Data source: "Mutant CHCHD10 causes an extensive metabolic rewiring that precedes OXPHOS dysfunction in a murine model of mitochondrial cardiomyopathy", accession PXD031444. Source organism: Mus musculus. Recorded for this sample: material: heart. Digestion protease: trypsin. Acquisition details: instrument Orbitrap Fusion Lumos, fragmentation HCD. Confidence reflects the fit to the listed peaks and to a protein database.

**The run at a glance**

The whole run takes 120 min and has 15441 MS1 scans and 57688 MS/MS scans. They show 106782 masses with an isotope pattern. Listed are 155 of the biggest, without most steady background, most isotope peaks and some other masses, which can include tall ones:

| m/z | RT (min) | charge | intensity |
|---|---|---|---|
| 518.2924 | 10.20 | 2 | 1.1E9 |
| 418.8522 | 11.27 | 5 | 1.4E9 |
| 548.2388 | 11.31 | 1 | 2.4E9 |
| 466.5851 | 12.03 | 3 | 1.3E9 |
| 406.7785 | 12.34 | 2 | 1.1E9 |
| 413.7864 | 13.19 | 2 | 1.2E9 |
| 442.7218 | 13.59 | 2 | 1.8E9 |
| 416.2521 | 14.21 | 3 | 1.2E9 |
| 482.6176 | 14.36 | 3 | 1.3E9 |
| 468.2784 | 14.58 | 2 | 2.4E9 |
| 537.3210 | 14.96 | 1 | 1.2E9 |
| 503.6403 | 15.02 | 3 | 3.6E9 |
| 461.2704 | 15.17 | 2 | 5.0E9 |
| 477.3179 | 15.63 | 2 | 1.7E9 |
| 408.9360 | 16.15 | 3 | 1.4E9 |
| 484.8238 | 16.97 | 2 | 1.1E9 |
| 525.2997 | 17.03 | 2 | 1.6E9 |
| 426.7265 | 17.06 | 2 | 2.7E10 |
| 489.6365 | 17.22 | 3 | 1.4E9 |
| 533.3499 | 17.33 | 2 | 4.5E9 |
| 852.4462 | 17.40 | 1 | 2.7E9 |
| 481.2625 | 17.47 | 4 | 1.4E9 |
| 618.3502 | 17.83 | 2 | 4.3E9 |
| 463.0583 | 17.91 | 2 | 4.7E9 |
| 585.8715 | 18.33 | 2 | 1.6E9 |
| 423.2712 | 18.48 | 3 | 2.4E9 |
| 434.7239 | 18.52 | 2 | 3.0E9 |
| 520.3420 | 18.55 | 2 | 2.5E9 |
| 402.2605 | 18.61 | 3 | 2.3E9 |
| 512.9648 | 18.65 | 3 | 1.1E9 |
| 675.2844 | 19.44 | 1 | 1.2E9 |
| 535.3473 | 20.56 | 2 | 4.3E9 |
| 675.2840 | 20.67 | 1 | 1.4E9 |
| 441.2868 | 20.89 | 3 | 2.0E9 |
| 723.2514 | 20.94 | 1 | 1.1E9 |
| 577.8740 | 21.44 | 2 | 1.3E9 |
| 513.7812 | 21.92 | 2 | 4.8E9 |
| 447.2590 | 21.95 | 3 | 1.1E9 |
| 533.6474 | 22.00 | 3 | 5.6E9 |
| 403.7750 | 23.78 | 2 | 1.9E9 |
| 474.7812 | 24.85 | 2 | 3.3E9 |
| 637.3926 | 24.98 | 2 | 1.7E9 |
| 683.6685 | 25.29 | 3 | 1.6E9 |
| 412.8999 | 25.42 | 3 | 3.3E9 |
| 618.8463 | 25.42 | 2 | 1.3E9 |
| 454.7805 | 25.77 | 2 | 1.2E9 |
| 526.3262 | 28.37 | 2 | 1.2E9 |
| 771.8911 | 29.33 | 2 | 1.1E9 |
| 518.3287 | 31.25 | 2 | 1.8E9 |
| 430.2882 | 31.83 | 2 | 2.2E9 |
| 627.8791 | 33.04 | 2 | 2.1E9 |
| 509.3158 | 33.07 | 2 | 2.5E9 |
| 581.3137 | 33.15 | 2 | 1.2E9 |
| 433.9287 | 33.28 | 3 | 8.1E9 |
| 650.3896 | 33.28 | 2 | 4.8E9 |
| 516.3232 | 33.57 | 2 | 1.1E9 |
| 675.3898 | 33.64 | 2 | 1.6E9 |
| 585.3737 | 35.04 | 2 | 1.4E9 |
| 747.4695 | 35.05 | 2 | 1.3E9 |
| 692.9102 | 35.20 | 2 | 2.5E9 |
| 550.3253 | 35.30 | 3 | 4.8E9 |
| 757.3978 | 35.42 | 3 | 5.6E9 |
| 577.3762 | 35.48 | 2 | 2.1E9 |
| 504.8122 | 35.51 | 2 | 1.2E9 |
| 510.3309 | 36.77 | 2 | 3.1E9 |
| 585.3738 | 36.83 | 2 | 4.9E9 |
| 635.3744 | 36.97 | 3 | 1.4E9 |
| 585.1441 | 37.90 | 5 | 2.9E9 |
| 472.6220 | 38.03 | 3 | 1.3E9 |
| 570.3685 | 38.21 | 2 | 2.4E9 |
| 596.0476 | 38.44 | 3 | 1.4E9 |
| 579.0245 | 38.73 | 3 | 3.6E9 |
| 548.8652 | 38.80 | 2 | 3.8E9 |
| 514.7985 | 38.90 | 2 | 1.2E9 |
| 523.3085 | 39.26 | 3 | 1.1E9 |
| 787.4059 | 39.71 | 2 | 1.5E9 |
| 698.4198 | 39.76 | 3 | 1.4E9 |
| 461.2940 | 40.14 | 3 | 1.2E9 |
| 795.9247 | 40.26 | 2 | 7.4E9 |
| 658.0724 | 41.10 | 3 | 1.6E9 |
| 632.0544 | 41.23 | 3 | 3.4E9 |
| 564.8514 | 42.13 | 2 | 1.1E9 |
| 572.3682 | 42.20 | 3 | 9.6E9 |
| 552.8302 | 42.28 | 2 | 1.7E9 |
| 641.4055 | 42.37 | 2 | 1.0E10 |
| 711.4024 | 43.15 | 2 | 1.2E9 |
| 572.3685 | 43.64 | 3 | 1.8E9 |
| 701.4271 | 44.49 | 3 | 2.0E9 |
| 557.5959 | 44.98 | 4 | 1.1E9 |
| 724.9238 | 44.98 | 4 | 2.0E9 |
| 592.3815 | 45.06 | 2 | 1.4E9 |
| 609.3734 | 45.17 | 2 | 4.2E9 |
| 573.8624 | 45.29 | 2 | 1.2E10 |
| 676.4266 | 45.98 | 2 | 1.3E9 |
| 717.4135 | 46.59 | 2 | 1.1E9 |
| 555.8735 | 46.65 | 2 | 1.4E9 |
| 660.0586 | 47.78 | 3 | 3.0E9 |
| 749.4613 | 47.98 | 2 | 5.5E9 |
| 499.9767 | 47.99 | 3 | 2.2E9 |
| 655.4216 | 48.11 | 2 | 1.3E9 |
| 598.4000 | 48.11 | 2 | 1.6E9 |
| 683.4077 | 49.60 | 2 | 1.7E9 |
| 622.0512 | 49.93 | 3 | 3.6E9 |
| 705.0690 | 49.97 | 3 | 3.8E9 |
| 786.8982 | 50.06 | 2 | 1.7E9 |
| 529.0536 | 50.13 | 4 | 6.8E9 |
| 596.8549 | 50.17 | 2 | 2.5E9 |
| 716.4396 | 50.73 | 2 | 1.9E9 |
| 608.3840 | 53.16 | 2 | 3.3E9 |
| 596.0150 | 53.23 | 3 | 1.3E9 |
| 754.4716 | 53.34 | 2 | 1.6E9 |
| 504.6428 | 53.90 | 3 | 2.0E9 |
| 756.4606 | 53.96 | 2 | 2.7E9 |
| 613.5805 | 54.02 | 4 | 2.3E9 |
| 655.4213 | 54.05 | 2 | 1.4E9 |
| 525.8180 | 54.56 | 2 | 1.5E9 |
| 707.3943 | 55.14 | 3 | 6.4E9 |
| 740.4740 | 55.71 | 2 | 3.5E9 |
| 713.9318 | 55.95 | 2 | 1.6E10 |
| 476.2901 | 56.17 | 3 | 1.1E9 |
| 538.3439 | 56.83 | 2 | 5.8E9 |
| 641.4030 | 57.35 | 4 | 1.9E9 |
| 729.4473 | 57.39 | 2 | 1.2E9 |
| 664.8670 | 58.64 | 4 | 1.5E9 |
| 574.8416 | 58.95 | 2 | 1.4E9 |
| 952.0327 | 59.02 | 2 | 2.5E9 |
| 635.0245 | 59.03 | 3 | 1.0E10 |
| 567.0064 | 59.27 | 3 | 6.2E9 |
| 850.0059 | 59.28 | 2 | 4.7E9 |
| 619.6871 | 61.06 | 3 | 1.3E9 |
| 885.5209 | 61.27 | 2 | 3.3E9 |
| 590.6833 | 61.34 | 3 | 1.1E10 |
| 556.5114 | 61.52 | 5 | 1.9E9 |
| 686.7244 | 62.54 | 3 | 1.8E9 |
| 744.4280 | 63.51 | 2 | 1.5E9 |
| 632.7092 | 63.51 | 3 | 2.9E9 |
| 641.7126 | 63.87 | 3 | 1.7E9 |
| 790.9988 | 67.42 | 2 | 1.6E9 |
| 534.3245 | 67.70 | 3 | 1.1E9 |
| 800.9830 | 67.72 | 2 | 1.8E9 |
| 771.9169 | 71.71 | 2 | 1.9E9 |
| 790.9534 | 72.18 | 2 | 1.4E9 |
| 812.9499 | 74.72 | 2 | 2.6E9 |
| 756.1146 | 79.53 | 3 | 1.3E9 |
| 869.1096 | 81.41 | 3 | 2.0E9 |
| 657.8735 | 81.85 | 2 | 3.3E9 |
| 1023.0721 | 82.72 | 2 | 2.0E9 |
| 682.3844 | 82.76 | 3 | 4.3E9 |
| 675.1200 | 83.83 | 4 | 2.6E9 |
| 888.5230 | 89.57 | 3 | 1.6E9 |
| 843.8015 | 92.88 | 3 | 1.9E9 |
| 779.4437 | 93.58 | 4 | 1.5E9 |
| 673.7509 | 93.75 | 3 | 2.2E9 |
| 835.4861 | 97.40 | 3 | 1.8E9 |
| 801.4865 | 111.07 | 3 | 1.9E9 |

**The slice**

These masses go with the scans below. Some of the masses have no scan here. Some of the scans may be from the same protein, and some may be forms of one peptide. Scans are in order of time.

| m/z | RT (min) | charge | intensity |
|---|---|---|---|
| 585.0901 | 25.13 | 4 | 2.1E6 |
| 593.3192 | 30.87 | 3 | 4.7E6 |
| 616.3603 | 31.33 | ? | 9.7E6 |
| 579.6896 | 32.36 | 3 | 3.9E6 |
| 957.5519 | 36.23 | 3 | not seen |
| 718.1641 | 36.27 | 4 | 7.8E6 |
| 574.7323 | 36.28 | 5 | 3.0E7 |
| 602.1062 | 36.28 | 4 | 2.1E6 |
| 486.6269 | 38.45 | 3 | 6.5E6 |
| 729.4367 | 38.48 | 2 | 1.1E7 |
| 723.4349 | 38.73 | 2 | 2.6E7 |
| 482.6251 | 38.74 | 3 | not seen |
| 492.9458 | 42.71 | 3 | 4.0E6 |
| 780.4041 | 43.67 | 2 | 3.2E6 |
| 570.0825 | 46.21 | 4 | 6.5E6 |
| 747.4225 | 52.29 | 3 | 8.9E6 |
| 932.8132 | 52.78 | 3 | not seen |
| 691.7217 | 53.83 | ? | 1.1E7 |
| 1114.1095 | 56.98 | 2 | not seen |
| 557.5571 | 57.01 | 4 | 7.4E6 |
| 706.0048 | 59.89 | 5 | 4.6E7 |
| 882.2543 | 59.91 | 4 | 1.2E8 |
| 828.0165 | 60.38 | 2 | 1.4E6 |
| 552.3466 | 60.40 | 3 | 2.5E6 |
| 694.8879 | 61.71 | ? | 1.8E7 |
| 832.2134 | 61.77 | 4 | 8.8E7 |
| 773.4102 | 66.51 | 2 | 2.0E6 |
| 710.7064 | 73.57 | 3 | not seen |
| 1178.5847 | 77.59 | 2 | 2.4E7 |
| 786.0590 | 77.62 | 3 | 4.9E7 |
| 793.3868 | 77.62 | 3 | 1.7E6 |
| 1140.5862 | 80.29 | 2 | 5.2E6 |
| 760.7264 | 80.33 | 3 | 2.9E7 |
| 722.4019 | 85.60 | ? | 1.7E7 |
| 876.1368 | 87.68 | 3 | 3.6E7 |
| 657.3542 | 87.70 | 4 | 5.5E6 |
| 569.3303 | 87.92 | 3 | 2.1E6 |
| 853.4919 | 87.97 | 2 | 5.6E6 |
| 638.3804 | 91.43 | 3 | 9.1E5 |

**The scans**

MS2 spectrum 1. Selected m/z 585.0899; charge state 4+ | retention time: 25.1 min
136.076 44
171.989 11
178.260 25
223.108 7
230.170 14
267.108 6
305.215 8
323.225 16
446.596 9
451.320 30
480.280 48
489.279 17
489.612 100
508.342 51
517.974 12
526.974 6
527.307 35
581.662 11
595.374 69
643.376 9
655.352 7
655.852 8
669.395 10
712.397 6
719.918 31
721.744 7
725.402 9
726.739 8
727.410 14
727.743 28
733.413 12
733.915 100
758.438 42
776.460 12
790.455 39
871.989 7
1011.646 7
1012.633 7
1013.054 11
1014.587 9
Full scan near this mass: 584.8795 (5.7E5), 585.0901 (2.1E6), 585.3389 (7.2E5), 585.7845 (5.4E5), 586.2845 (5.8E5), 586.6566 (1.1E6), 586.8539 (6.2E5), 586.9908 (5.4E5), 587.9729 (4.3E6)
Peaks accounted for:
136.076 Y immonium
305.215 whole tag
446.596 b6+++
451.320 y1
489.612 b7+++
508.342 y2
527.307 b8+++
581.662 b9+++
595.374 y3
669.395 b6++
725.402 b7-NH3++
733.915 b7++
758.438 y4
790.455 b8++
871.989 b9++
Interpretation: [+304.2071]-K[+304.2071]RDNTNEIYSGK[+304.2071] (confidence 0.99)

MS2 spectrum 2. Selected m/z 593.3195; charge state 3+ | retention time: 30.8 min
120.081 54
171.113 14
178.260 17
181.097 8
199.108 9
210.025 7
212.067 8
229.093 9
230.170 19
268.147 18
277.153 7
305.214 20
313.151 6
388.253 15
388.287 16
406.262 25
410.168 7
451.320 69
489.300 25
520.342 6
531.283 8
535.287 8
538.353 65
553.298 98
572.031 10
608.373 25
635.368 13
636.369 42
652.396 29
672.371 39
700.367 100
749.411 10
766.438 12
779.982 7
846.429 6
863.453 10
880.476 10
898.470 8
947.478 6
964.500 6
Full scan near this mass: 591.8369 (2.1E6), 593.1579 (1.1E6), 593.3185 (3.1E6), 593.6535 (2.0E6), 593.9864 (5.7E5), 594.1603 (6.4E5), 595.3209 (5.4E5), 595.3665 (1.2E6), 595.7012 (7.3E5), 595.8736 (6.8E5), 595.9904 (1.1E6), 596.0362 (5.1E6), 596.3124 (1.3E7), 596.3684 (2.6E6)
Peaks accounted for:
120.081 F immonium
171.113 PT-CO internal
181.097 PT-H2O internal
199.108 PT internal
229.093 NN internal
305.214 whole tag
313.151 PTN internal
406.262 b1
451.320 y1
489.300 b2-CH4SO
520.342 y2-H2O
531.283 y7-NH3++
535.287 b2-H2O
538.353 y2
553.298 b2
635.368 y3-NH3
636.369 b3-CH4SO
652.396 y3
672.371 a3
700.367 b3
749.411 y4-NH3
766.438 y4
863.453 y5-NH3
880.476 y5
898.470 b5
964.500 y6-NH3
Interpretation: [+304.2071]-TM[+15.9949]FPTNNNSK[+304.2071] (confidence 0.99)

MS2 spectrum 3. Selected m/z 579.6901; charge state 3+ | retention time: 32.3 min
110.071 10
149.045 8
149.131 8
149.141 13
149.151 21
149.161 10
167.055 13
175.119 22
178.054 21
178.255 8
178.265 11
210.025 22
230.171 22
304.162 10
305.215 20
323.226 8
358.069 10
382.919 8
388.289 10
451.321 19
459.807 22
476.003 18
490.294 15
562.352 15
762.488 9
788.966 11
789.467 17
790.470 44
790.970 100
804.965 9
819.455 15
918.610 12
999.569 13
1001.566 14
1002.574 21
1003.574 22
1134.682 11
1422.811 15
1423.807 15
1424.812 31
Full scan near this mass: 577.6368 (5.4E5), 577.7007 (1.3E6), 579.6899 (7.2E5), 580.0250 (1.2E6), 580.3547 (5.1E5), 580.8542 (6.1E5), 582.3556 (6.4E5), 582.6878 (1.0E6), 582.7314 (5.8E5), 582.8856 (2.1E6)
Peaks accounted for:
175.119 y1
305.215 whole tag
459.807 y5++
490.294 b2
819.455 b5
918.610 y5
1134.682 y7
Interpretation: [+304.2071]-GQISEPLK[+304.2071]TR (confidence 0.90)

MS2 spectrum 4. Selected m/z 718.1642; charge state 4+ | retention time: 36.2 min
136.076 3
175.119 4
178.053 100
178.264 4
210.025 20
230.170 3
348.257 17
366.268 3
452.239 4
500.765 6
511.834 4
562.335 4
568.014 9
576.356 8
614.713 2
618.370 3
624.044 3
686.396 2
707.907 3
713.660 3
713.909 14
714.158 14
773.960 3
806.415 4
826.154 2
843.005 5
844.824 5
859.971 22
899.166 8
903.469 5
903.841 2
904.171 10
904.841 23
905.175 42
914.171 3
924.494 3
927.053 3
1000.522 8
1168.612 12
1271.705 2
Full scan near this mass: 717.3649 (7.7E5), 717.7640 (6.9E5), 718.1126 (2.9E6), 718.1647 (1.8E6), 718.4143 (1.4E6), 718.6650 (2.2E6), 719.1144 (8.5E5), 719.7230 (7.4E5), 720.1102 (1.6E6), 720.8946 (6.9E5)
Peaks accounted for:
136.076 Y immonium
175.119 y1
452.239 y9++
500.765 y10++
511.834 b3++
568.014 b9+++
576.356 b4++
624.044 b11+++
713.660 p-H2O++++
713.909 p-NH3++++
714.158 p-NH3++++ isotope
806.415 y8
843.005 b9-NH3++
844.824 b19+++
859.971 y17++
903.469 y9
924.494 y18++
927.053 b11-NH3++
1000.522 y10
1168.612 y12
Interpretation: [+304.2071]-RK[+304.2071]EEPPSLRPAPPPISGGGYR (confidence 0.90)

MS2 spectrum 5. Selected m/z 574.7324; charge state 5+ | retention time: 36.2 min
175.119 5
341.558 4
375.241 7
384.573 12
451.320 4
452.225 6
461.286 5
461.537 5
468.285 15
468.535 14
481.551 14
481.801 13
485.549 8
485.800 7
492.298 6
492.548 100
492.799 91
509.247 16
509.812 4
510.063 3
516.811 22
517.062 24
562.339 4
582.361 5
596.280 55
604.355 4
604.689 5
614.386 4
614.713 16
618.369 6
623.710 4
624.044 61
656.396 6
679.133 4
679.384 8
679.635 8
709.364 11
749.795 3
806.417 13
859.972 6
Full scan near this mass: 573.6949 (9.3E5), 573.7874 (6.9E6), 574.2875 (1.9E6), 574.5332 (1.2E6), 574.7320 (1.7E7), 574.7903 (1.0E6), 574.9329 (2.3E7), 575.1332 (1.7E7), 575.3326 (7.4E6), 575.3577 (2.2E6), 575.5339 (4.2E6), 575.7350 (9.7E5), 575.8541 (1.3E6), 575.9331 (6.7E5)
The same neutral mass as scan 4, at another charge and at about the same time. The peaks in common include that scan's b11+++, y1, y8 and y17++.
Peaks accounted for:
175.119 y1
341.558 b3+++
384.573 b4+++
452.225 y4
509.247 y5
596.280 y6
624.044 b11+++
656.396 b12+++
709.364 y7
806.417 y8
859.972 y17++
Interpretation: [+304.2071]-RK[+304.2071]EEPPSLRPAPPPISGGGYR (confidence 0.99)

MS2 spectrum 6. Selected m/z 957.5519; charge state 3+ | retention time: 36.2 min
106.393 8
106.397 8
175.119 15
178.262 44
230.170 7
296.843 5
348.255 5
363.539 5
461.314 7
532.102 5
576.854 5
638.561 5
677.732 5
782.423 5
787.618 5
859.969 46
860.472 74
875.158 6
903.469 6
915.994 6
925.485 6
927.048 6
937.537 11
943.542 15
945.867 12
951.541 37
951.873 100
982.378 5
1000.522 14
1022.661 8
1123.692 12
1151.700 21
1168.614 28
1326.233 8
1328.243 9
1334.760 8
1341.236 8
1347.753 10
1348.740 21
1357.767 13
Peaks accounted for:
175.119 y1
461.314 b1
859.969 y17++
860.472 y17++ isotope
903.469 y9
927.048 b11-NH3++
951.541 p-NH3+++
951.873 p-NH3+++ isotope
1000.522 y10
1022.661 b3
1151.700 b4
1168.614 y12
Interpretation: [+304.2071]-RK[+304.2071]EEPPSLRPAPPPISGGGYR isolated at M+1 (confidence 0.90)

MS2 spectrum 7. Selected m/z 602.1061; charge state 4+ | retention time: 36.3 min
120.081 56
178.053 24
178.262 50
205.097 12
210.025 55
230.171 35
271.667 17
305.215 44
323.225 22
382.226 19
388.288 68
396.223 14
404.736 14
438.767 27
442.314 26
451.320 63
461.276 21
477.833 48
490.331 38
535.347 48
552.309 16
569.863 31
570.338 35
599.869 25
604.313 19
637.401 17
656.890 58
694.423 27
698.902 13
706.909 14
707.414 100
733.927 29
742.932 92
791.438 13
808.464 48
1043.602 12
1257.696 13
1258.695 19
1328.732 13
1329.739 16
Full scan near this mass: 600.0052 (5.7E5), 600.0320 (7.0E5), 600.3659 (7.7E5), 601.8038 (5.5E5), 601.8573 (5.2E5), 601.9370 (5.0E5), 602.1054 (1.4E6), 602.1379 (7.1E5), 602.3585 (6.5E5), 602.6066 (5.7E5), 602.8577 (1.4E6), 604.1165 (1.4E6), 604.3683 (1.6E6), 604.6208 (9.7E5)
Peaks accounted for:
120.081 F immonium
205.097 GF internal
305.215 whole tag
396.223 b5-NH3++
404.736 b5++
442.314 y2++
451.320 y1
461.276 b6++
477.833 y3++
490.331 b2
535.347 y4++
599.869 y5++
637.401 b3
656.890 y6++
694.423 b4
698.902 y7-NH3++
707.414 y7++
733.927 y8-H2O++
742.932 y8++
791.438 b5-NH3
808.464 b5
Interpretation: K[+304.2071]GFGNIATNEDAK[+304.2071]K[+304.2071] (confidence 0.99)

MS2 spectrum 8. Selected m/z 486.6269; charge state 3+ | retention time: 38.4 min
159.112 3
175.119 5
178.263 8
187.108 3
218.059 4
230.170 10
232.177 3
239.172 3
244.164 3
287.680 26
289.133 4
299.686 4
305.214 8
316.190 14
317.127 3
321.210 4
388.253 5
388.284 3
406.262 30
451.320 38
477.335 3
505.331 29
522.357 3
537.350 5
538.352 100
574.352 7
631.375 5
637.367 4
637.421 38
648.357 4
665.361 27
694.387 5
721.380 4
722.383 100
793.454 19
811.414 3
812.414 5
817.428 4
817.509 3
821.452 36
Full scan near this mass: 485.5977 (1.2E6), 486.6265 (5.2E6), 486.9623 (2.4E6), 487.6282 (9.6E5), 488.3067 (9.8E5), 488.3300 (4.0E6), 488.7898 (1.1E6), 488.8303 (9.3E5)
Peaks accounted for:
159.112 VS-CO internal
187.108 VS internal
218.059 C[+57.0215]G internal
305.214 whole tag
317.127 VC[+57.0215]G internal
388.253 y5-H2O++
406.262 b1
451.320 y1
477.335 a2
505.331 b2
538.352 y2
637.367 a3
637.421 y3
665.361 b3
694.387 a4
722.383 b4
793.454 a5
821.452 b5
Interpretation: [+304.2071]-TVC[+57.0215]GVVSK[+304.2071] (confidence 0.99)

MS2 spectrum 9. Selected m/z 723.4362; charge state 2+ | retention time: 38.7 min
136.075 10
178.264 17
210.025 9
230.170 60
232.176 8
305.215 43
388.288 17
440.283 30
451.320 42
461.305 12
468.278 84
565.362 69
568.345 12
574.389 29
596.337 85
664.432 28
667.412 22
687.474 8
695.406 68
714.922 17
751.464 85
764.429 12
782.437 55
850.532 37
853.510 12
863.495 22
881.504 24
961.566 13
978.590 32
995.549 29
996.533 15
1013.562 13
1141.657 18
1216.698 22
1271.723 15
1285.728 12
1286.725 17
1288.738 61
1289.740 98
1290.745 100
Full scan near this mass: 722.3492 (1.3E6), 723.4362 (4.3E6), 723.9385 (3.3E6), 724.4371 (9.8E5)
Peaks accounted for:
136.075 Y immonium
305.215 whole tag
440.283 a1
451.320 y1
468.278 b1
565.362 y2
568.345 a2
596.337 b2
664.432 y3
667.412 a3
695.406 b3
714.922 p-NH3++
751.464 y4
764.429 b4-H2O
782.437 b4
850.532 y5
853.510 a5
863.495 b5-H2O
881.504 b5
961.566 y6-NH3
978.590 y6
995.549 b6
Interpretation: [+304.2071]-YQVSVNK[+304.2071] (confidence 0.99)

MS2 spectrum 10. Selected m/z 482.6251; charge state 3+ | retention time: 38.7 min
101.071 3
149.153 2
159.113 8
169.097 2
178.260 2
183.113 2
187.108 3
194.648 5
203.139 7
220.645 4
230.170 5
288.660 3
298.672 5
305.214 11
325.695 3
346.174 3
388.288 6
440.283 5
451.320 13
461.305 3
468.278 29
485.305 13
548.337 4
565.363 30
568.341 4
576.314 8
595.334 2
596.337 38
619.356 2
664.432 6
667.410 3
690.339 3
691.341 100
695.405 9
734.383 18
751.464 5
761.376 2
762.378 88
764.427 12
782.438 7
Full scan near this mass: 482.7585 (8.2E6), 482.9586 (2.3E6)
Same neutral mass as scan 9, in a different charge state and at about the same time. The peaks in common include scan 9's b1, b2, b3, b4, y1, y2, y3 and y4.
Peaks accounted for:
101.071 Q immonium
305.214 whole tag
440.283 a1
451.320 y1
468.278 b1
548.337 y2-NH3
565.363 y2
568.341 a2
596.337 b2
664.432 y3
667.410 a3
695.405 b3
751.464 y4
764.427 b4-H2O
782.438 b4
Interpretation: [+304.2071]-YQVSVNK[+304.2071] (confidence 0.99)

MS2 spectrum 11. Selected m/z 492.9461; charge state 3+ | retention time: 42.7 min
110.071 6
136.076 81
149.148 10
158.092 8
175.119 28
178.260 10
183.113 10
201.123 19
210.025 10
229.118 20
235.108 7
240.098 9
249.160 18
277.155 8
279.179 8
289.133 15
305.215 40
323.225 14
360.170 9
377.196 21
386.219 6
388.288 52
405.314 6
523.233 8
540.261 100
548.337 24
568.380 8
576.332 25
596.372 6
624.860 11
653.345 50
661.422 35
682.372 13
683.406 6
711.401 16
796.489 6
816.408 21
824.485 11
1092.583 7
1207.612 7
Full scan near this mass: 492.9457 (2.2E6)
Peaks accounted for:
136.076 Y immonium
158.092 y1-NH3
175.119 y1
201.123 a2
229.118 b2
235.108 YA internal
249.160 YL-CO internal
277.155 YL internal
289.133 y2-NH3
305.215 whole tag
360.170 y3-NH3
377.196 y3
523.233 y4-NH3
540.261 y4
548.337 DK[+304.2071] internal
568.380 K[+304.2071]Y-CO internal
596.372 K[+304.2071]Y internal
624.860 y7++
653.345 y5
661.422 b3
682.372 y8++
711.401 DK[+304.2071]Y internal
796.489 a4
816.408 y6
824.485 b4
Interpretation: IDK[+304.2071]YLYAMR (confidence 0.99)

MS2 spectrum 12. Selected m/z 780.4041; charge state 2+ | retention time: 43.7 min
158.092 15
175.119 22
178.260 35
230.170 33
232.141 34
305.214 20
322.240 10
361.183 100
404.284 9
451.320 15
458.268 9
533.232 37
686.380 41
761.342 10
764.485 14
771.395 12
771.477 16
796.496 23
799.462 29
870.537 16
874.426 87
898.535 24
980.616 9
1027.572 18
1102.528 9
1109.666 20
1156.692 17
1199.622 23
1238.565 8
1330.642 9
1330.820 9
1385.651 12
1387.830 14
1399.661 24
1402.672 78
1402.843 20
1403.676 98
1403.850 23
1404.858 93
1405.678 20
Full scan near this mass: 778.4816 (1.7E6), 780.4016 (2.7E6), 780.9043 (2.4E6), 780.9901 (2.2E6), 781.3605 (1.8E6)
Peaks accounted for:
158.092 y1-NH3
175.119 y1
232.141 y2
305.214 whole tag
361.183 y3
458.268 b1
533.232 y5
686.380 b3
761.342 y7
771.395 p-H2O++
799.462 b4
870.537 a5
874.426 y8
898.535 b5
1027.572 b6
1102.528 y10
1199.622 b8
Interpretation: [+304.2071]-H[+15.9949]IDLVEGDEGR (confidence 0.90)

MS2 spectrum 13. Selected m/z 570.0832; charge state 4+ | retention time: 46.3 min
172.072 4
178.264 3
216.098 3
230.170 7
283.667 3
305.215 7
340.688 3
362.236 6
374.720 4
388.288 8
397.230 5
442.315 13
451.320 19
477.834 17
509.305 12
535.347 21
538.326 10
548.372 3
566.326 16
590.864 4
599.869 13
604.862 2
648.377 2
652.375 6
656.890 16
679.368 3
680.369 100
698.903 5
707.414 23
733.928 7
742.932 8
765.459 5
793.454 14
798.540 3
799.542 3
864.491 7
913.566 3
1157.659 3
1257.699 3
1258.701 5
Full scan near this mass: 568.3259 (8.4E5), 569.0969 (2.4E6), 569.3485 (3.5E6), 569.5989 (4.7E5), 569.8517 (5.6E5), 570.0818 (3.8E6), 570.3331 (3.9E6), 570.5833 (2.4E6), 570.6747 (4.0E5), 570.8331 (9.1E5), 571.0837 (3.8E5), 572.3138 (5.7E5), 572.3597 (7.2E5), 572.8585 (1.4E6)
Compared with scan 7, this peptide measures about 128.09 Da lighter. Shared peaks include that scan's y1, y2++, y3++, y4++, y5++, y6++, y7++ and y8++. Shifted by that mass: scan 7's b2 to 362.236 (b1 here), b3 to 509.305 (b2 here), b4 to 566.326 (b3 here), b5 to 680.369 (b4 here).
Peaks accounted for:
172.072 GN internal
216.098 TN internal
305.215 whole tag
362.236 b1
442.315 y2++
451.320 y1
477.834 y3++
509.305 b2
535.347 y4++
566.326 b3
590.864 y5-H2O++
599.869 y5++
648.377 y6-NH3++
652.375 a4
656.890 y6++
680.369 b4
698.903 y7-NH3++
707.414 y7++
733.928 y8-H2O++
742.932 y8++
765.459 a5
793.454 b5
864.491 b6
Interpretation: [+304.2071]-GFGNIATNEDAK[+304.2071]K[+304.2071] (confidence 0.99)

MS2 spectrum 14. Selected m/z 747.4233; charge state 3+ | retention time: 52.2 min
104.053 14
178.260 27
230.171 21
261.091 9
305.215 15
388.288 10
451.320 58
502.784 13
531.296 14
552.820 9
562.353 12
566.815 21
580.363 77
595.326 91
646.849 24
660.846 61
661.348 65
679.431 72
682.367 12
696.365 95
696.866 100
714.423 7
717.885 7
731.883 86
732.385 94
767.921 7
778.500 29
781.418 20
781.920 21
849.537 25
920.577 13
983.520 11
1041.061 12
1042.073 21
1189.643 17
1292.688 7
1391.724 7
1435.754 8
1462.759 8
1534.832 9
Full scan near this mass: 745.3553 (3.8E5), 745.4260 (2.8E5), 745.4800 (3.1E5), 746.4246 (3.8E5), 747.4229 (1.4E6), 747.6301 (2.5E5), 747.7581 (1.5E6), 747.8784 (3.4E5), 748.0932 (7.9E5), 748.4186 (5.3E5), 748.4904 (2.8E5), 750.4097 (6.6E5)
Peaks accounted for:
104.053 M immonium
305.215 whole tag
451.320 y1
502.784 b6++
531.296 b7++
562.353 y2-H2O
566.815 b8++
580.363 y2
595.326 b9++
660.846 b10++
661.348 b10++ isotope
679.431 y3
696.365 b11++
696.866 b11++ isotope
714.423 b4-NH3
731.883 b12++
732.385 b12++ isotope
778.500 y4
781.418 b13++
781.920 b13++ isotope
849.537 y5
920.577 y6
1189.643 b9
1391.724 b11
1462.759 b12
Interpretation: [+304.2071]-RAAQLC[+57.0215]GAGMAAVVEK[+304.2071] (confidence 0.99)

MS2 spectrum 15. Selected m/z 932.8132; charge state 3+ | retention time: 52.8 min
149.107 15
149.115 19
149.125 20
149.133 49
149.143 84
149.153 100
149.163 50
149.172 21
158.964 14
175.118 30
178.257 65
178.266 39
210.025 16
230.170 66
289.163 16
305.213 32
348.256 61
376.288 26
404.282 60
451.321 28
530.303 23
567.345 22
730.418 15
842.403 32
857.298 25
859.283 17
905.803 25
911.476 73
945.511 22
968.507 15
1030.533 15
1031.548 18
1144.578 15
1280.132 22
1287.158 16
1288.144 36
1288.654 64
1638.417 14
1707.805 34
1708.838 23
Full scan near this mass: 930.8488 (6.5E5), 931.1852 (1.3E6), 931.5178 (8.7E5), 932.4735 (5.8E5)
Peaks accounted for:
175.118 y1
289.163 y2
305.213 whole tag
376.288 a1
404.282 b1
530.303 y4
567.345 b2
730.418 y6
842.403 b4
968.507 y14-H2O++
1030.533 y9
1144.578 y10
Interpretation: [+304.2071]-VYC[+57.0215]DM[+15.9949]K[+304.2071]TENGGWTVIQNR isolated at M+1 (confidence 0.99)

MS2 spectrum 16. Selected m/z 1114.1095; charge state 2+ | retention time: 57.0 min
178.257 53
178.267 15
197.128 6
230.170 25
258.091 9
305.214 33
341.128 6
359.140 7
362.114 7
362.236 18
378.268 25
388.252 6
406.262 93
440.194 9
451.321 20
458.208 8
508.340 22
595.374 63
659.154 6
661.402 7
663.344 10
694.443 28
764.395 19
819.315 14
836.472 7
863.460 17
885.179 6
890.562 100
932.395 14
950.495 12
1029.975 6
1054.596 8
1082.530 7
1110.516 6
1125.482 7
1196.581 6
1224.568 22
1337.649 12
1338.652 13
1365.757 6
Peaks accounted for:
197.128 PV internal
258.091 PC[+57.0215] internal
305.214 whole tag
341.128 PC[+57.0215]T-H2O internal
359.140 PC[+57.0215]T internal
362.114 SC[+57.0215]N internal
378.268 a1
406.262 b1
451.321 y1
458.208 PC[+57.0215]TV internal
508.340 y2
595.374 y3
663.344 b3
694.443 y4
764.395 b4
863.460 b5
890.562 y6
950.495 b6
1082.530 a7
1110.516 b7
1224.568 b8
1337.649 b9
1338.652 b9 isotope
Interpretation: [+304.2071]-TPC[+57.0215]TVSC[+57.0215]NIPVVSGK[+304.2071] (confidence 0.99)

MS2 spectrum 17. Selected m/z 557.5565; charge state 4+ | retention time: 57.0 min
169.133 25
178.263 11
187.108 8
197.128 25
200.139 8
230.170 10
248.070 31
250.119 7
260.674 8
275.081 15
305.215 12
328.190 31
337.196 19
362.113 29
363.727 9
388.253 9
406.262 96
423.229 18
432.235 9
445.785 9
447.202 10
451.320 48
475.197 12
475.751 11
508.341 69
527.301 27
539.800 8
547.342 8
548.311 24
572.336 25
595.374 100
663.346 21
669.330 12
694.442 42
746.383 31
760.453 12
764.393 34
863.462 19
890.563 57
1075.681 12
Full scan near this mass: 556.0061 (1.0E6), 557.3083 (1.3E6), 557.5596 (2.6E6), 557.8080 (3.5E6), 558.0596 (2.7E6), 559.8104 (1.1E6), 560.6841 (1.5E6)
Same neutral mass as scan 16, at another charge and at about the same time. The peaks in common include that scan's b3, b4, b5, y1, y2, y3, y4 and y6.
Peaks accounted for:
169.133 PV-CO internal
187.108 VS internal
197.128 PV internal
248.070 SC[+57.0215] internal
275.081 C[+57.0215]N internal
305.215 whole tag
362.113 SC[+57.0215]N internal
388.253 y5-H2O++
406.262 b1
445.785 y6++
451.320 y1
475.197 SC[+57.0215]NI internal
508.341 y2
595.374 y3
663.346 b3
694.442 y4
746.383 b4-H2O
764.393 b4
863.462 b5
890.563 y6
Interpretation: [+304.2071]-TPC[+57.0215]TVSC[+57.0215]NIPVVSGK[+304.2071] (confidence 0.99)

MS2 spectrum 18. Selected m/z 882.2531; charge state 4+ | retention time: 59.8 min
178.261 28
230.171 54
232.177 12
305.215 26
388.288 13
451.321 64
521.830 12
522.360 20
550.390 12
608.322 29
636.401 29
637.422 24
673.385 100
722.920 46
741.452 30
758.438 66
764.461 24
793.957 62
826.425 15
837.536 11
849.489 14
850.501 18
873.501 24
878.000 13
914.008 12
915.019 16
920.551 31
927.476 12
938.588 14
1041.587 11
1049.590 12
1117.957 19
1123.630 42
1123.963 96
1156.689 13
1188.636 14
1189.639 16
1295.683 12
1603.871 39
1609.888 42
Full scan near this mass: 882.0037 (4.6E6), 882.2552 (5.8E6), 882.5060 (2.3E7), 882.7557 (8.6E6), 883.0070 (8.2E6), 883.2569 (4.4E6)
Peaks accounted for:
305.215 whole tag
451.321 y1
521.830 b4++
522.360 y2
636.401 y3
673.385 b7++
722.920 b8++
741.452 y8++
758.438 b9++
764.461 y4
793.957 b10++
849.489 y10++
850.501 b11++
878.000 p-NH3++++
914.008 y11++
915.019 b12++
920.551 y6
1041.587 y14++
1049.590 y7
Interpretation: [+304.2071]-GK[+304.2071]FTTSDVAAIETDK[+304.2071]EGVQNAK[+304.2071] (confidence 0.99)
Likely co-fragmented peptide: [+304.2071]-STDFATSLSVK[+304.2071] [z=2] - y2 550.390, b3 608.322, y3 637.422, b5 826.425, y5 837.536, b6 927.476, y6 938.588, y8 1156.689

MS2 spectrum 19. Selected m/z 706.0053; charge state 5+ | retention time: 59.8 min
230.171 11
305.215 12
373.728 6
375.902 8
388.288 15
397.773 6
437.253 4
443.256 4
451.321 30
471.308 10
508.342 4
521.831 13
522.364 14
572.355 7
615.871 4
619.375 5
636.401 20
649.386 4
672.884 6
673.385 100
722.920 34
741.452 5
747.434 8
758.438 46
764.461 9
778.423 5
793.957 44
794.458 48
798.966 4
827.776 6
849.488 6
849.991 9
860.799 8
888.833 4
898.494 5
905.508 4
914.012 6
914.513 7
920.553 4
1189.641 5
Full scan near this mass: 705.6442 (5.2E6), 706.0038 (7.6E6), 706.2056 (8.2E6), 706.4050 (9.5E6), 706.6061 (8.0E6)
The same neutral mass as scan 18, at another charge and at about the same time. Shared peaks include that scan's b10++, y1, y3, y4, y6, y8++, y10++ and y11++.
Peaks accounted for:
305.215 whole tag
397.773 b2++
451.321 y1
471.308 b3++
521.831 b4++
572.355 b5++
615.871 b6++
619.375 y3-NH3
636.401 y3
649.386 TDK[+304.2071] internal
673.385 b7++
722.920 b8++
741.452 y8++
747.434 y4-NH3
758.438 b9++
764.461 y4
778.423 ETDK[+304.2071] internal
793.957 b10++
794.458 b10++ isotope
798.966 y9++
849.488 y10++
849.991 y10++ isotope
914.012 y11++
914.513 y11++ isotope
920.553 y6
Interpretation: [+304.2071]-GK[+304.2071]FTTSDVAAIETDK[+304.2071]EGVQNAK[+304.2071] (confidence 0.99)

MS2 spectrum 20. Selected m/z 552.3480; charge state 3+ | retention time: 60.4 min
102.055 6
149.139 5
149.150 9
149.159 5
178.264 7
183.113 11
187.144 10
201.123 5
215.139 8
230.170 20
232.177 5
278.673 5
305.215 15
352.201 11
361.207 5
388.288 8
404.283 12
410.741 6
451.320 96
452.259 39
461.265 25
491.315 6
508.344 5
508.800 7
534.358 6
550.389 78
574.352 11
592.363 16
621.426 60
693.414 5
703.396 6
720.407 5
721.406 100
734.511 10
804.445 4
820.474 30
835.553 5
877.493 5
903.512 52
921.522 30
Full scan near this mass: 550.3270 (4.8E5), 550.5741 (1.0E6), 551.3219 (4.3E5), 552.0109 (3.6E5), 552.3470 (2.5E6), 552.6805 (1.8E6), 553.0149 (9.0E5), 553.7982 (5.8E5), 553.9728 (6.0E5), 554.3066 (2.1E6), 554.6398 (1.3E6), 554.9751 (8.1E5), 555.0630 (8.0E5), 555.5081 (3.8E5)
Peaks accounted for:
102.055 E immonium
183.113 VT-H2O internal
187.144 TL-CO internal
201.123 VT internal
215.139 TL internal
305.215 whole tag
404.283 b1
451.320 y1
491.315 b2
550.389 y2
574.352 b3-H2O
592.363 b3
621.426 y3
693.414 a4
703.396 b4-H2O
721.406 b4
734.511 y4
820.474 b5
835.553 y5
903.512 b6-H2O
921.522 b6
Interpretation: [+304.2071]-VSTEVTLAVK[+304.2071] (confidence 0.99)

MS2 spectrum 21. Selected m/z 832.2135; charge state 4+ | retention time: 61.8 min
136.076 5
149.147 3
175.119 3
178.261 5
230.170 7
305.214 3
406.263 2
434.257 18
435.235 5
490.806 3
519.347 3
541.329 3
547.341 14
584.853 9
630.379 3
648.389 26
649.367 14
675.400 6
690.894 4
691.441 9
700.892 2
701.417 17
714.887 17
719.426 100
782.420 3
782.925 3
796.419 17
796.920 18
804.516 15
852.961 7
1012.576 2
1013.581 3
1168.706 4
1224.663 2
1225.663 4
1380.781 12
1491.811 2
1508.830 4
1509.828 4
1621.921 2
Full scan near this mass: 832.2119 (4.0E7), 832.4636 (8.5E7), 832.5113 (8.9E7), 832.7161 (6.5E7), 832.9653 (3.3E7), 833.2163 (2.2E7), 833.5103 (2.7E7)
Peaks accounted for:
136.076 Y immonium
175.119 y1
305.214 whole tag
435.235 y3
490.806 b4++
541.329 b5++
649.367 b7++
690.894 y9++
714.887 b8++
796.419 b9++
796.920 b9++ isotope
852.961 b10++
1168.706 y7
1380.781 y9
1491.811 y10-NH3
1508.830 y10
1509.828 y10 isotope
1621.921 y11
Interpretation: [+304.2071]-K[+304.2071]GGETSEMYLIQPDTSIK[+304.2071]PYR (confidence 0.99)

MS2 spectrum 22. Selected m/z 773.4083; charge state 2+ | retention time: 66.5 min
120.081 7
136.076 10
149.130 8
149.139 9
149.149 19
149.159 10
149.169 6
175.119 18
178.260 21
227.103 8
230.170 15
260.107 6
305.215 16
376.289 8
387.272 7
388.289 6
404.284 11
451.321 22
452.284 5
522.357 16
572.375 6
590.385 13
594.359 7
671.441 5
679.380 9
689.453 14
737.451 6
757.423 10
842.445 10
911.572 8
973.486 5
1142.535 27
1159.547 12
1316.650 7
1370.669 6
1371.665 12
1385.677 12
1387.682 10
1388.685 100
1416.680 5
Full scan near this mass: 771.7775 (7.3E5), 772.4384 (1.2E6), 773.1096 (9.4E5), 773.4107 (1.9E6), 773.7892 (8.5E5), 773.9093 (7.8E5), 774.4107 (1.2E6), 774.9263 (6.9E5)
Peaks accounted for:
136.076 Y immonium
175.119 y1
305.215 whole tag
376.289 a1
387.272 y3
404.284 b1
679.380 b4
842.445 b5
973.486 b6
1142.535 y10
1159.547 b8
Interpretation: [+304.2071]-VSGMYMGELVR (confidence 0.99)

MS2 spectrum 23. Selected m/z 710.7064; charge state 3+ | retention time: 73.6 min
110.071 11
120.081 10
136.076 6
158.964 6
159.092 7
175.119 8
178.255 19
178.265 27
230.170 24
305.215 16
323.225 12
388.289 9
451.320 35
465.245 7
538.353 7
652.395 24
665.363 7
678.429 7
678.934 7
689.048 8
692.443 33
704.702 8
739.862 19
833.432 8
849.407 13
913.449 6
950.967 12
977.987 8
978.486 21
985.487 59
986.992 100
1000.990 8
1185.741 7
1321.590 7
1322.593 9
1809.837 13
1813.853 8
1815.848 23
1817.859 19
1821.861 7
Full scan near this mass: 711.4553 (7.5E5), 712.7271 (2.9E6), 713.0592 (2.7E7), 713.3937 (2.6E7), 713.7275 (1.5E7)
Peaks accounted for:
120.081 F immonium
305.215 whole tag
451.320 y1
465.245 b1
652.395 y4
665.363 b3
704.702 p-H2O+++
833.432 y13++
Interpretation: [+304.2071]-C[+57.0215]TVSFLLSEDGSGK[+304.2071] plus a sodium ion in place of a proton (+21.982 Da), site not determined (confidence 0.40) / something else (confidence 0.60)

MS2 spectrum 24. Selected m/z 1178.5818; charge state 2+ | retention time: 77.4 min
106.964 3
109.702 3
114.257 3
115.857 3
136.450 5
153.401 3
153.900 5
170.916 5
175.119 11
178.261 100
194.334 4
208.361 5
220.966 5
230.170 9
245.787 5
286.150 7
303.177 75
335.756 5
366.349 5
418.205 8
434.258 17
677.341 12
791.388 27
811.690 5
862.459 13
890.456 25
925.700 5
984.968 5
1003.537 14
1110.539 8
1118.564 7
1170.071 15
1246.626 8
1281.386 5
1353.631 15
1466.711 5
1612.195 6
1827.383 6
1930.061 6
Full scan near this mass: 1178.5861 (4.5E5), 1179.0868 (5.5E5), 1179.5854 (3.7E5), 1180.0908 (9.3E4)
Peaks accounted for:
175.119 y1
286.150 y2-NH3
303.177 y2
418.205 y3
434.258 b1
677.341 b3
791.388 b4
862.459 a5
890.456 b5
1003.537 b6
1110.539 y9
1170.071 p-NH3++
1246.626 b8
1353.631 y11
1466.711 y12
Interpretation: [+304.2071]-ENENVINEYSSILEDQR (confidence 0.99)

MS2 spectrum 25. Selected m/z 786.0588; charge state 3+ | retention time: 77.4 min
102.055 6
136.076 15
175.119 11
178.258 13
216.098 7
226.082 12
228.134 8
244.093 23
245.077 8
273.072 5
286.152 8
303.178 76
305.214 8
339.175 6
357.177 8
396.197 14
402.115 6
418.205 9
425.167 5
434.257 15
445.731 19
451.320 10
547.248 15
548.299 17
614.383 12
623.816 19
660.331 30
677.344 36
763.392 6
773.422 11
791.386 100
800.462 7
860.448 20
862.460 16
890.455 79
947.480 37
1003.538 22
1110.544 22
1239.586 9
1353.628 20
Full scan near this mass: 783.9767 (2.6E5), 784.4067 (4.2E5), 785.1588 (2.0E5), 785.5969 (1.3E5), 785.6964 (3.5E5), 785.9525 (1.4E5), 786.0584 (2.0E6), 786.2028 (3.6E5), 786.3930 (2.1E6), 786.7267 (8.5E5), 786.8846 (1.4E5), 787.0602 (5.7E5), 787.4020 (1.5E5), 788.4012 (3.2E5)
The same neutral mass as scan 24, in a different charge state and at about the same time. Shared peaks include scan 24's b4, b5, b6, y1, y2, y3, y9 and y11.
Peaks accounted for:
102.055 E immonium
136.076 Y immonium
175.119 y1
216.098 NE-CO internal
226.082 NE-H2O internal
228.134 IN internal
244.093 NE internal
245.077 ED internal
286.152 y2-NH3
303.178 y2
305.214 whole tag
357.177 INE internal
418.205 y3
434.257 b1
547.248 y4
548.299 b2
660.331 y5
677.344 b3
763.392 a4
773.422 y6
791.386 b4
860.448 y7
862.460 a5
890.455 b5
947.480 y8
1003.538 b6
1110.544 y9
1239.586 y10
1353.628 y11
Interpretation: [+304.2071]-ENENVINEYSSILEDQR (confidence 0.99)

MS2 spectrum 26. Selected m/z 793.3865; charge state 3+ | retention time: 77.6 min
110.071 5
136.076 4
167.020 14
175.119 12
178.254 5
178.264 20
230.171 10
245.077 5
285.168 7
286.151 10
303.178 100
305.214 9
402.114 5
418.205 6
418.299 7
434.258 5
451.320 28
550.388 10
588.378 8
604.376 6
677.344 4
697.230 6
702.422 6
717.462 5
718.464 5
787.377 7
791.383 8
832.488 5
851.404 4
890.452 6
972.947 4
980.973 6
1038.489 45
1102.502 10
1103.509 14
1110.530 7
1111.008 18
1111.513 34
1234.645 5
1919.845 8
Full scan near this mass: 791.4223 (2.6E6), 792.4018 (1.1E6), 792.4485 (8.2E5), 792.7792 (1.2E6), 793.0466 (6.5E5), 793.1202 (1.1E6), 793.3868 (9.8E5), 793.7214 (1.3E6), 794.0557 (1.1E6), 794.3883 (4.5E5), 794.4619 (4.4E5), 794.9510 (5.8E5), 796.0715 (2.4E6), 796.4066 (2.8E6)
Relative to scan 25, the neutral mass is about 21.98 Da heavier. Shared peaks include scan 25's b1, b3, b4, b5, y1, y2, y3 and y9.
Peaks accounted for:
136.076 Y immonium
175.119 y1
285.168 y2-H2O
286.151 y2-NH3
303.178 y2
305.214 whole tag
418.205 y3
434.258 b1
677.344 b3
787.377 p-H2O+++
791.383 b4
851.404 y14++
890.452 b5
972.947 y16++
1110.530 y9
Interpretation: [+304.2071]-ENENVINEYSSILEDQR and a sodium ion in place of a proton (+21.982 Da), position not fixed by the fragments (confidence 0.90)

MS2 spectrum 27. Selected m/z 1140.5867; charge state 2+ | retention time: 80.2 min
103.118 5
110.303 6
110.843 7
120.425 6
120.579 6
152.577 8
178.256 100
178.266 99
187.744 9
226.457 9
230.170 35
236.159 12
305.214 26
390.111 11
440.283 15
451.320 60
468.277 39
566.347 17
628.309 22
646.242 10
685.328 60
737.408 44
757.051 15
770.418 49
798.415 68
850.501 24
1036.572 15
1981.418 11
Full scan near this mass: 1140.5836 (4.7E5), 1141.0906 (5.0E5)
Peaks accounted for:
305.214 whole tag
440.283 a1
451.320 y1
468.277 b1
566.347 y2
628.309 b2
685.328 b3
737.408 y4
770.418 a4
798.415 b4
850.501 y5
1036.572 y6
Interpretation: [+304.2071]-YC[+57.0215]GLPGEYWLGNDK[+304.2071] (confidence 0.99)

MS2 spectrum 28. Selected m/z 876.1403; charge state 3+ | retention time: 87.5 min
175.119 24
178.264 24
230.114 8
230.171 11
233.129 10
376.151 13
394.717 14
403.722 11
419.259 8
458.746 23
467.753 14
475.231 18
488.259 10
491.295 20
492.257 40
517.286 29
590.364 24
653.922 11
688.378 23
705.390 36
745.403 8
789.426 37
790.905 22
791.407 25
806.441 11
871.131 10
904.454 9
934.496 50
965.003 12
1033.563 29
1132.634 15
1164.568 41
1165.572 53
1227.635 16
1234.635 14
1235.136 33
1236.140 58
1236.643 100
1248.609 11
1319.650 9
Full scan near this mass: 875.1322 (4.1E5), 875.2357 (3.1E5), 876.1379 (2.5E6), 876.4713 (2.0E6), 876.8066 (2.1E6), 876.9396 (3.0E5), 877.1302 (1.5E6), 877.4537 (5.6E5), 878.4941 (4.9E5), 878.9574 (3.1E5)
Peaks accounted for:
175.119 y1
419.259 b1
488.259 y4
Interpretation: [+304.2071]-NVLSLTDRGEFFNELVGQQR (confidence 0.60) / something else (confidence 0.40)
Likely co-fragmented peptide: [+304.2071]-WVDTQVVLAM[+15.9949]PYDTPVPGYR [z=3] - y4 492.257, b2 590.364, y6 688.378, b3 705.390, y7 789.426, b4 806.441, y8 904.454, b5 934.496, b6 1033.563, b7 1132.634, y10 1164.568

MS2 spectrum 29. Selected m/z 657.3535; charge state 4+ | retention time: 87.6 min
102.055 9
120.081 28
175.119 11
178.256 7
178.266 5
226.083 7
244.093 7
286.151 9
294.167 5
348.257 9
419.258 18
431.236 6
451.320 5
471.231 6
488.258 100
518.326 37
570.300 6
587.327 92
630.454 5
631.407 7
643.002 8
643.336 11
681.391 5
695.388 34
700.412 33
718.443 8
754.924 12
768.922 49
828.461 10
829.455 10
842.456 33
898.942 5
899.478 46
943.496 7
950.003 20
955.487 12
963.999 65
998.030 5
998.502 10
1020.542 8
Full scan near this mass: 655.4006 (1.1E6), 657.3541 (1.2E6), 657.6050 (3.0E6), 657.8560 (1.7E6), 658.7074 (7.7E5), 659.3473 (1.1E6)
Peaks accounted for:
102.055 E immonium
120.081 F immonium
175.119 y1
226.083 NE-H2O internal
244.093 NE internal
286.151 y2-NH3
294.167 y5++
419.258 b1
431.236 y3
471.231 y4-NH3
488.258 y4
518.326 b2
570.300 y5-NH3
587.327 y5
631.407 b3
695.388 b10++
700.412 y6
718.443 b4
768.922 b11++
829.455 y7
842.456 b12++
899.478 b13++
943.496 y8
955.487 b14-NH3++
963.999 b14++
998.502 y17++
1020.542 b15++
Interpretation: [+304.2071]-NVLSLTDRGEFFNELVGQQR (confidence 0.99)

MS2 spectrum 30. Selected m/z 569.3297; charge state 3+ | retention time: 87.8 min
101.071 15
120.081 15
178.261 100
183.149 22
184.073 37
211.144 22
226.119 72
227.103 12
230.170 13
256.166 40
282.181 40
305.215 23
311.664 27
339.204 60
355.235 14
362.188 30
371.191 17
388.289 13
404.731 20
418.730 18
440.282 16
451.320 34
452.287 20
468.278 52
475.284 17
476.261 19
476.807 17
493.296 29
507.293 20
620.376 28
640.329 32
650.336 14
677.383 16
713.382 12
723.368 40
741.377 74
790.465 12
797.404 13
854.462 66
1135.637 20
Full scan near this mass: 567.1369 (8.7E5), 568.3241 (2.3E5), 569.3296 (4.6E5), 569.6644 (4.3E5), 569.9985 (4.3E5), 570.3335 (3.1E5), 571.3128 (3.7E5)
Peaks accounted for:
101.071 Q immonium
282.181 PLA internal
305.215 whole tag
339.204 PQL internal
355.235 QLI internal
452.287 PQLI internal
475.284 b2-H2O
493.296 b2
507.293 PLAPQ internal
620.376 PLAPQL internal
640.329 b3
677.383 b4-CH4SO
713.382 a4
723.368 b4-H2O
741.377 b4
790.465 b5-CH4SO
854.462 b5
1135.637 b8
Interpretation: [+304.2071]-STM[+15.9949]TLPLAPQLIT (confidence 0.85) / something else (confidence 0.15)

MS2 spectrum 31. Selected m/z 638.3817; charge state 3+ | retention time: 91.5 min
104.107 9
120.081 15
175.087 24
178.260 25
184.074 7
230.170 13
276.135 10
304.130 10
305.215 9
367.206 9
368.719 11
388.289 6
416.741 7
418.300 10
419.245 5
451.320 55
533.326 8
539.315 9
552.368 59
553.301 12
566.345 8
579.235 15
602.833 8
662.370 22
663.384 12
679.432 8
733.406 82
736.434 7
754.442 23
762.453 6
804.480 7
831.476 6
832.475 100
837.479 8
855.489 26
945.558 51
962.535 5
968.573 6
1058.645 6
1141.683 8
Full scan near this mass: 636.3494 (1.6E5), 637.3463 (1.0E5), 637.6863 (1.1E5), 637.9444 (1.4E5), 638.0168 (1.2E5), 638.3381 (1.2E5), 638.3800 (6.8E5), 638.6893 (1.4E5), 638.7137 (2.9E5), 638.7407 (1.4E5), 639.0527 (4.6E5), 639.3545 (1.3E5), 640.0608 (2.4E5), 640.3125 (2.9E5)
Peaks accounted for:
276.135 TW[+15.9949]-CO internal
304.130 TW[+15.9949] internal
305.215 whole tag
368.719 y3-H2O++
418.300 b1
419.245 y4-H2O++
451.320 y1
533.326 b2
552.368 y2
662.370 b3
733.406 b4
736.434 y3-H2O
754.442 y3
804.480 a5
832.475 b5
837.479 y4-H2O
855.489 y4
945.558 b6
968.573 y5
1058.645 b7
1141.683 b8-H2O
Interpretation: [+304.2071]-IDEAVLITW[+15.9949]TK[+304.2071] (confidence 0.90)

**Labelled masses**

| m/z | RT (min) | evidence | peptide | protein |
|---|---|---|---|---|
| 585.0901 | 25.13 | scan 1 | [+304.2071]-K[+304.2071]RDNTNEIYSGK[+304.2071] | Itgb1 |
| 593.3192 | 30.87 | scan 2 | [+304.2071]-TM[+15.9949]FPTNNNSK[+304.2071] | mt-Nd2 |
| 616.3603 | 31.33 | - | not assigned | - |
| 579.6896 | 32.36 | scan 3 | [+304.2071]-GQISEPLK[+304.2071]TR | Hk1 |
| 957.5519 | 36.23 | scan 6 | [+304.2071]-RK[+304.2071]EEPPSLRPAPPPISGGGYR isolated at M+1 | Fgb |
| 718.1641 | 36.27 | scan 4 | [+304.2071]-RK[+304.2071]EEPPSLRPAPPPISGGGYR | Fgb |
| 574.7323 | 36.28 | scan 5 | [+304.2071]-RK[+304.2071]EEPPSLRPAPPPISGGGYR | Fgb |
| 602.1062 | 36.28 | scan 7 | K[+304.2071]GFGNIATNEDAK[+304.2071]K[+304.2071] | Fgb |
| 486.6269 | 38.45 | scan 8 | [+304.2071]-TVC[+57.0215]GVVSK[+304.2071] | Hk1 |
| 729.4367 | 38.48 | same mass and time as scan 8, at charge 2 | [+304.2071]-TVC[+57.0215]GVVSK[+304.2071] | Hk1 |
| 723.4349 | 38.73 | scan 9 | [+304.2071]-YQVSVNK[+304.2071] | Fgb |
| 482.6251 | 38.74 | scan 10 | [+304.2071]-YQVSVNK[+304.2071] | Fgb |
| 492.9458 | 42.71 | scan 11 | IDK[+304.2071]YLYAMR | Hk1 |
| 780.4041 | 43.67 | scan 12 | [+304.2071]-H[+15.9949]IDLVEGDEGR | Hk1 |
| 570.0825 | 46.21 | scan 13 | [+304.2071]-GFGNIATNEDAK[+304.2071]K[+304.2071] | Fgb |
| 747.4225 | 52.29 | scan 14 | [+304.2071]-RAAQLC[+57.0215]GAGMAAVVEK[+304.2071] | Hk1 |
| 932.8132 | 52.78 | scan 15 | [+304.2071]-VYC[+57.0215]DM[+15.9949]K[+304.2071]TENGGWTVIQNR isolated at M+1 | Fgb |
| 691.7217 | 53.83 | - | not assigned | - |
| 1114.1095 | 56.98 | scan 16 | [+304.2071]-TPC[+57.0215]TVSC[+57.0215]NIPVVSGK[+304.2071] | Fgb |
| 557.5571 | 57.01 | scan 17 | [+304.2071]-TPC[+57.0215]TVSC[+57.0215]NIPVVSGK[+304.2071] | Fgb |
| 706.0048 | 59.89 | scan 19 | [+304.2071]-GK[+304.2071]FTTSDVAAIETDK[+304.2071]EGVQNAK[+304.2071] | Hk1 |
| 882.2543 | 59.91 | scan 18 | [+304.2071]-GK[+304.2071]FTTSDVAAIETDK[+304.2071]EGVQNAK[+304.2071] | Hk1 |
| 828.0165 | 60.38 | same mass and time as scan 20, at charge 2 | [+304.2071]-VSTEVTLAVK[+304.2071] | Sacm1l |
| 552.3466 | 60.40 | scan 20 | [+304.2071]-VSTEVTLAVK[+304.2071] | Sacm1l |
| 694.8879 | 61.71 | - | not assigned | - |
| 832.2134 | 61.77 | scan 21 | [+304.2071]-K[+304.2071]GGETSEMYLIQPDTSIK[+304.2071]PYR | Fgb |
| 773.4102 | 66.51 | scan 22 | [+304.2071]-VSGMYMGELVR | Hk1 |
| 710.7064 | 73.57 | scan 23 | [+304.2071]-C[+57.0215]TVSFLLSEDGSGK[+304.2071] + a sodium ion in place of a proton (+21.982 Da) (site open) (only a guess) | Hk1, if the peptide is right |
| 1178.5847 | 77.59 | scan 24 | [+304.2071]-ENENVINEYSSILEDQR | Fgb |
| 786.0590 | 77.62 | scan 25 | [+304.2071]-ENENVINEYSSILEDQR | Fgb |
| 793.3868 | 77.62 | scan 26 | [+304.2071]-ENENVINEYSSILEDQR with a sodium ion in place of a proton (+21.982 Da) (unlocalised) | Fgb |
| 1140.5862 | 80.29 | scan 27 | [+304.2071]-YC[+57.0215]GLPGEYWLGNDK[+304.2071] | Fgb |
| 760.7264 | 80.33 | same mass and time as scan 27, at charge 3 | [+304.2071]-YC[+57.0215]GLPGEYWLGNDK[+304.2071] | Fgb |
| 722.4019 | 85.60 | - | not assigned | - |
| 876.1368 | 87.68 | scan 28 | [+304.2071]-NVLSLTDRGEFFNELVGQQR (uncertain) | Itgb1, if the peptide is right |
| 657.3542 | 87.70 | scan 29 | [+304.2071]-NVLSLTDRGEFFNELVGQQR | Itgb1 |
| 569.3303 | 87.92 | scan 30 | [+304.2071]-STM[+15.9949]TLPLAPQLIT | mt-Nd2 |
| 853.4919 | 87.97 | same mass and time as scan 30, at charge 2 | [+304.2071]-STM[+15.9949]TLPLAPQLIT | mt-Nd2 |
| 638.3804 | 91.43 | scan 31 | [+304.2071]-IDEAVLITW[+15.9949]TK[+304.2071] | Hk1 |

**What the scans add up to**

- Scans 1 and 29: 2 peptides of Integrin beta-1 (Itgb1, P09055). These scans cover residues 221-240 and 540-551 of its 798 residues. Scan 28 may belong here too.
- Scans 2 and 30: 2 peptides of NADH-ubiquinone oxidoreductase chain 2 (mt-Nd2, P03893). These scans cover residues 303-312 and 333-345 of its 345 residues.
- Scans 3, 8, 11, 12, 14, 18, 19, 22 and 31: 8 peptides of Hexokinase-1 (Hk1, P17710). These scans cover residues 78-86, 219-229, 300-310, 353-363, 388-409, 826-835 and 877-900 of its 974 residues. Scan 23 may belong here too.
- Scans 4, 5, 6, 7, 9, 10, 13, 15, 16, 17, 21, 24, 25, 26 and 27: 9 peptides of Fibrinogen beta chain (Fgb, Q8K0E8). These scans cover residues 42-62, 154-170, 215-229, 237-275, 291-318 and 358-364 of its 481 residues.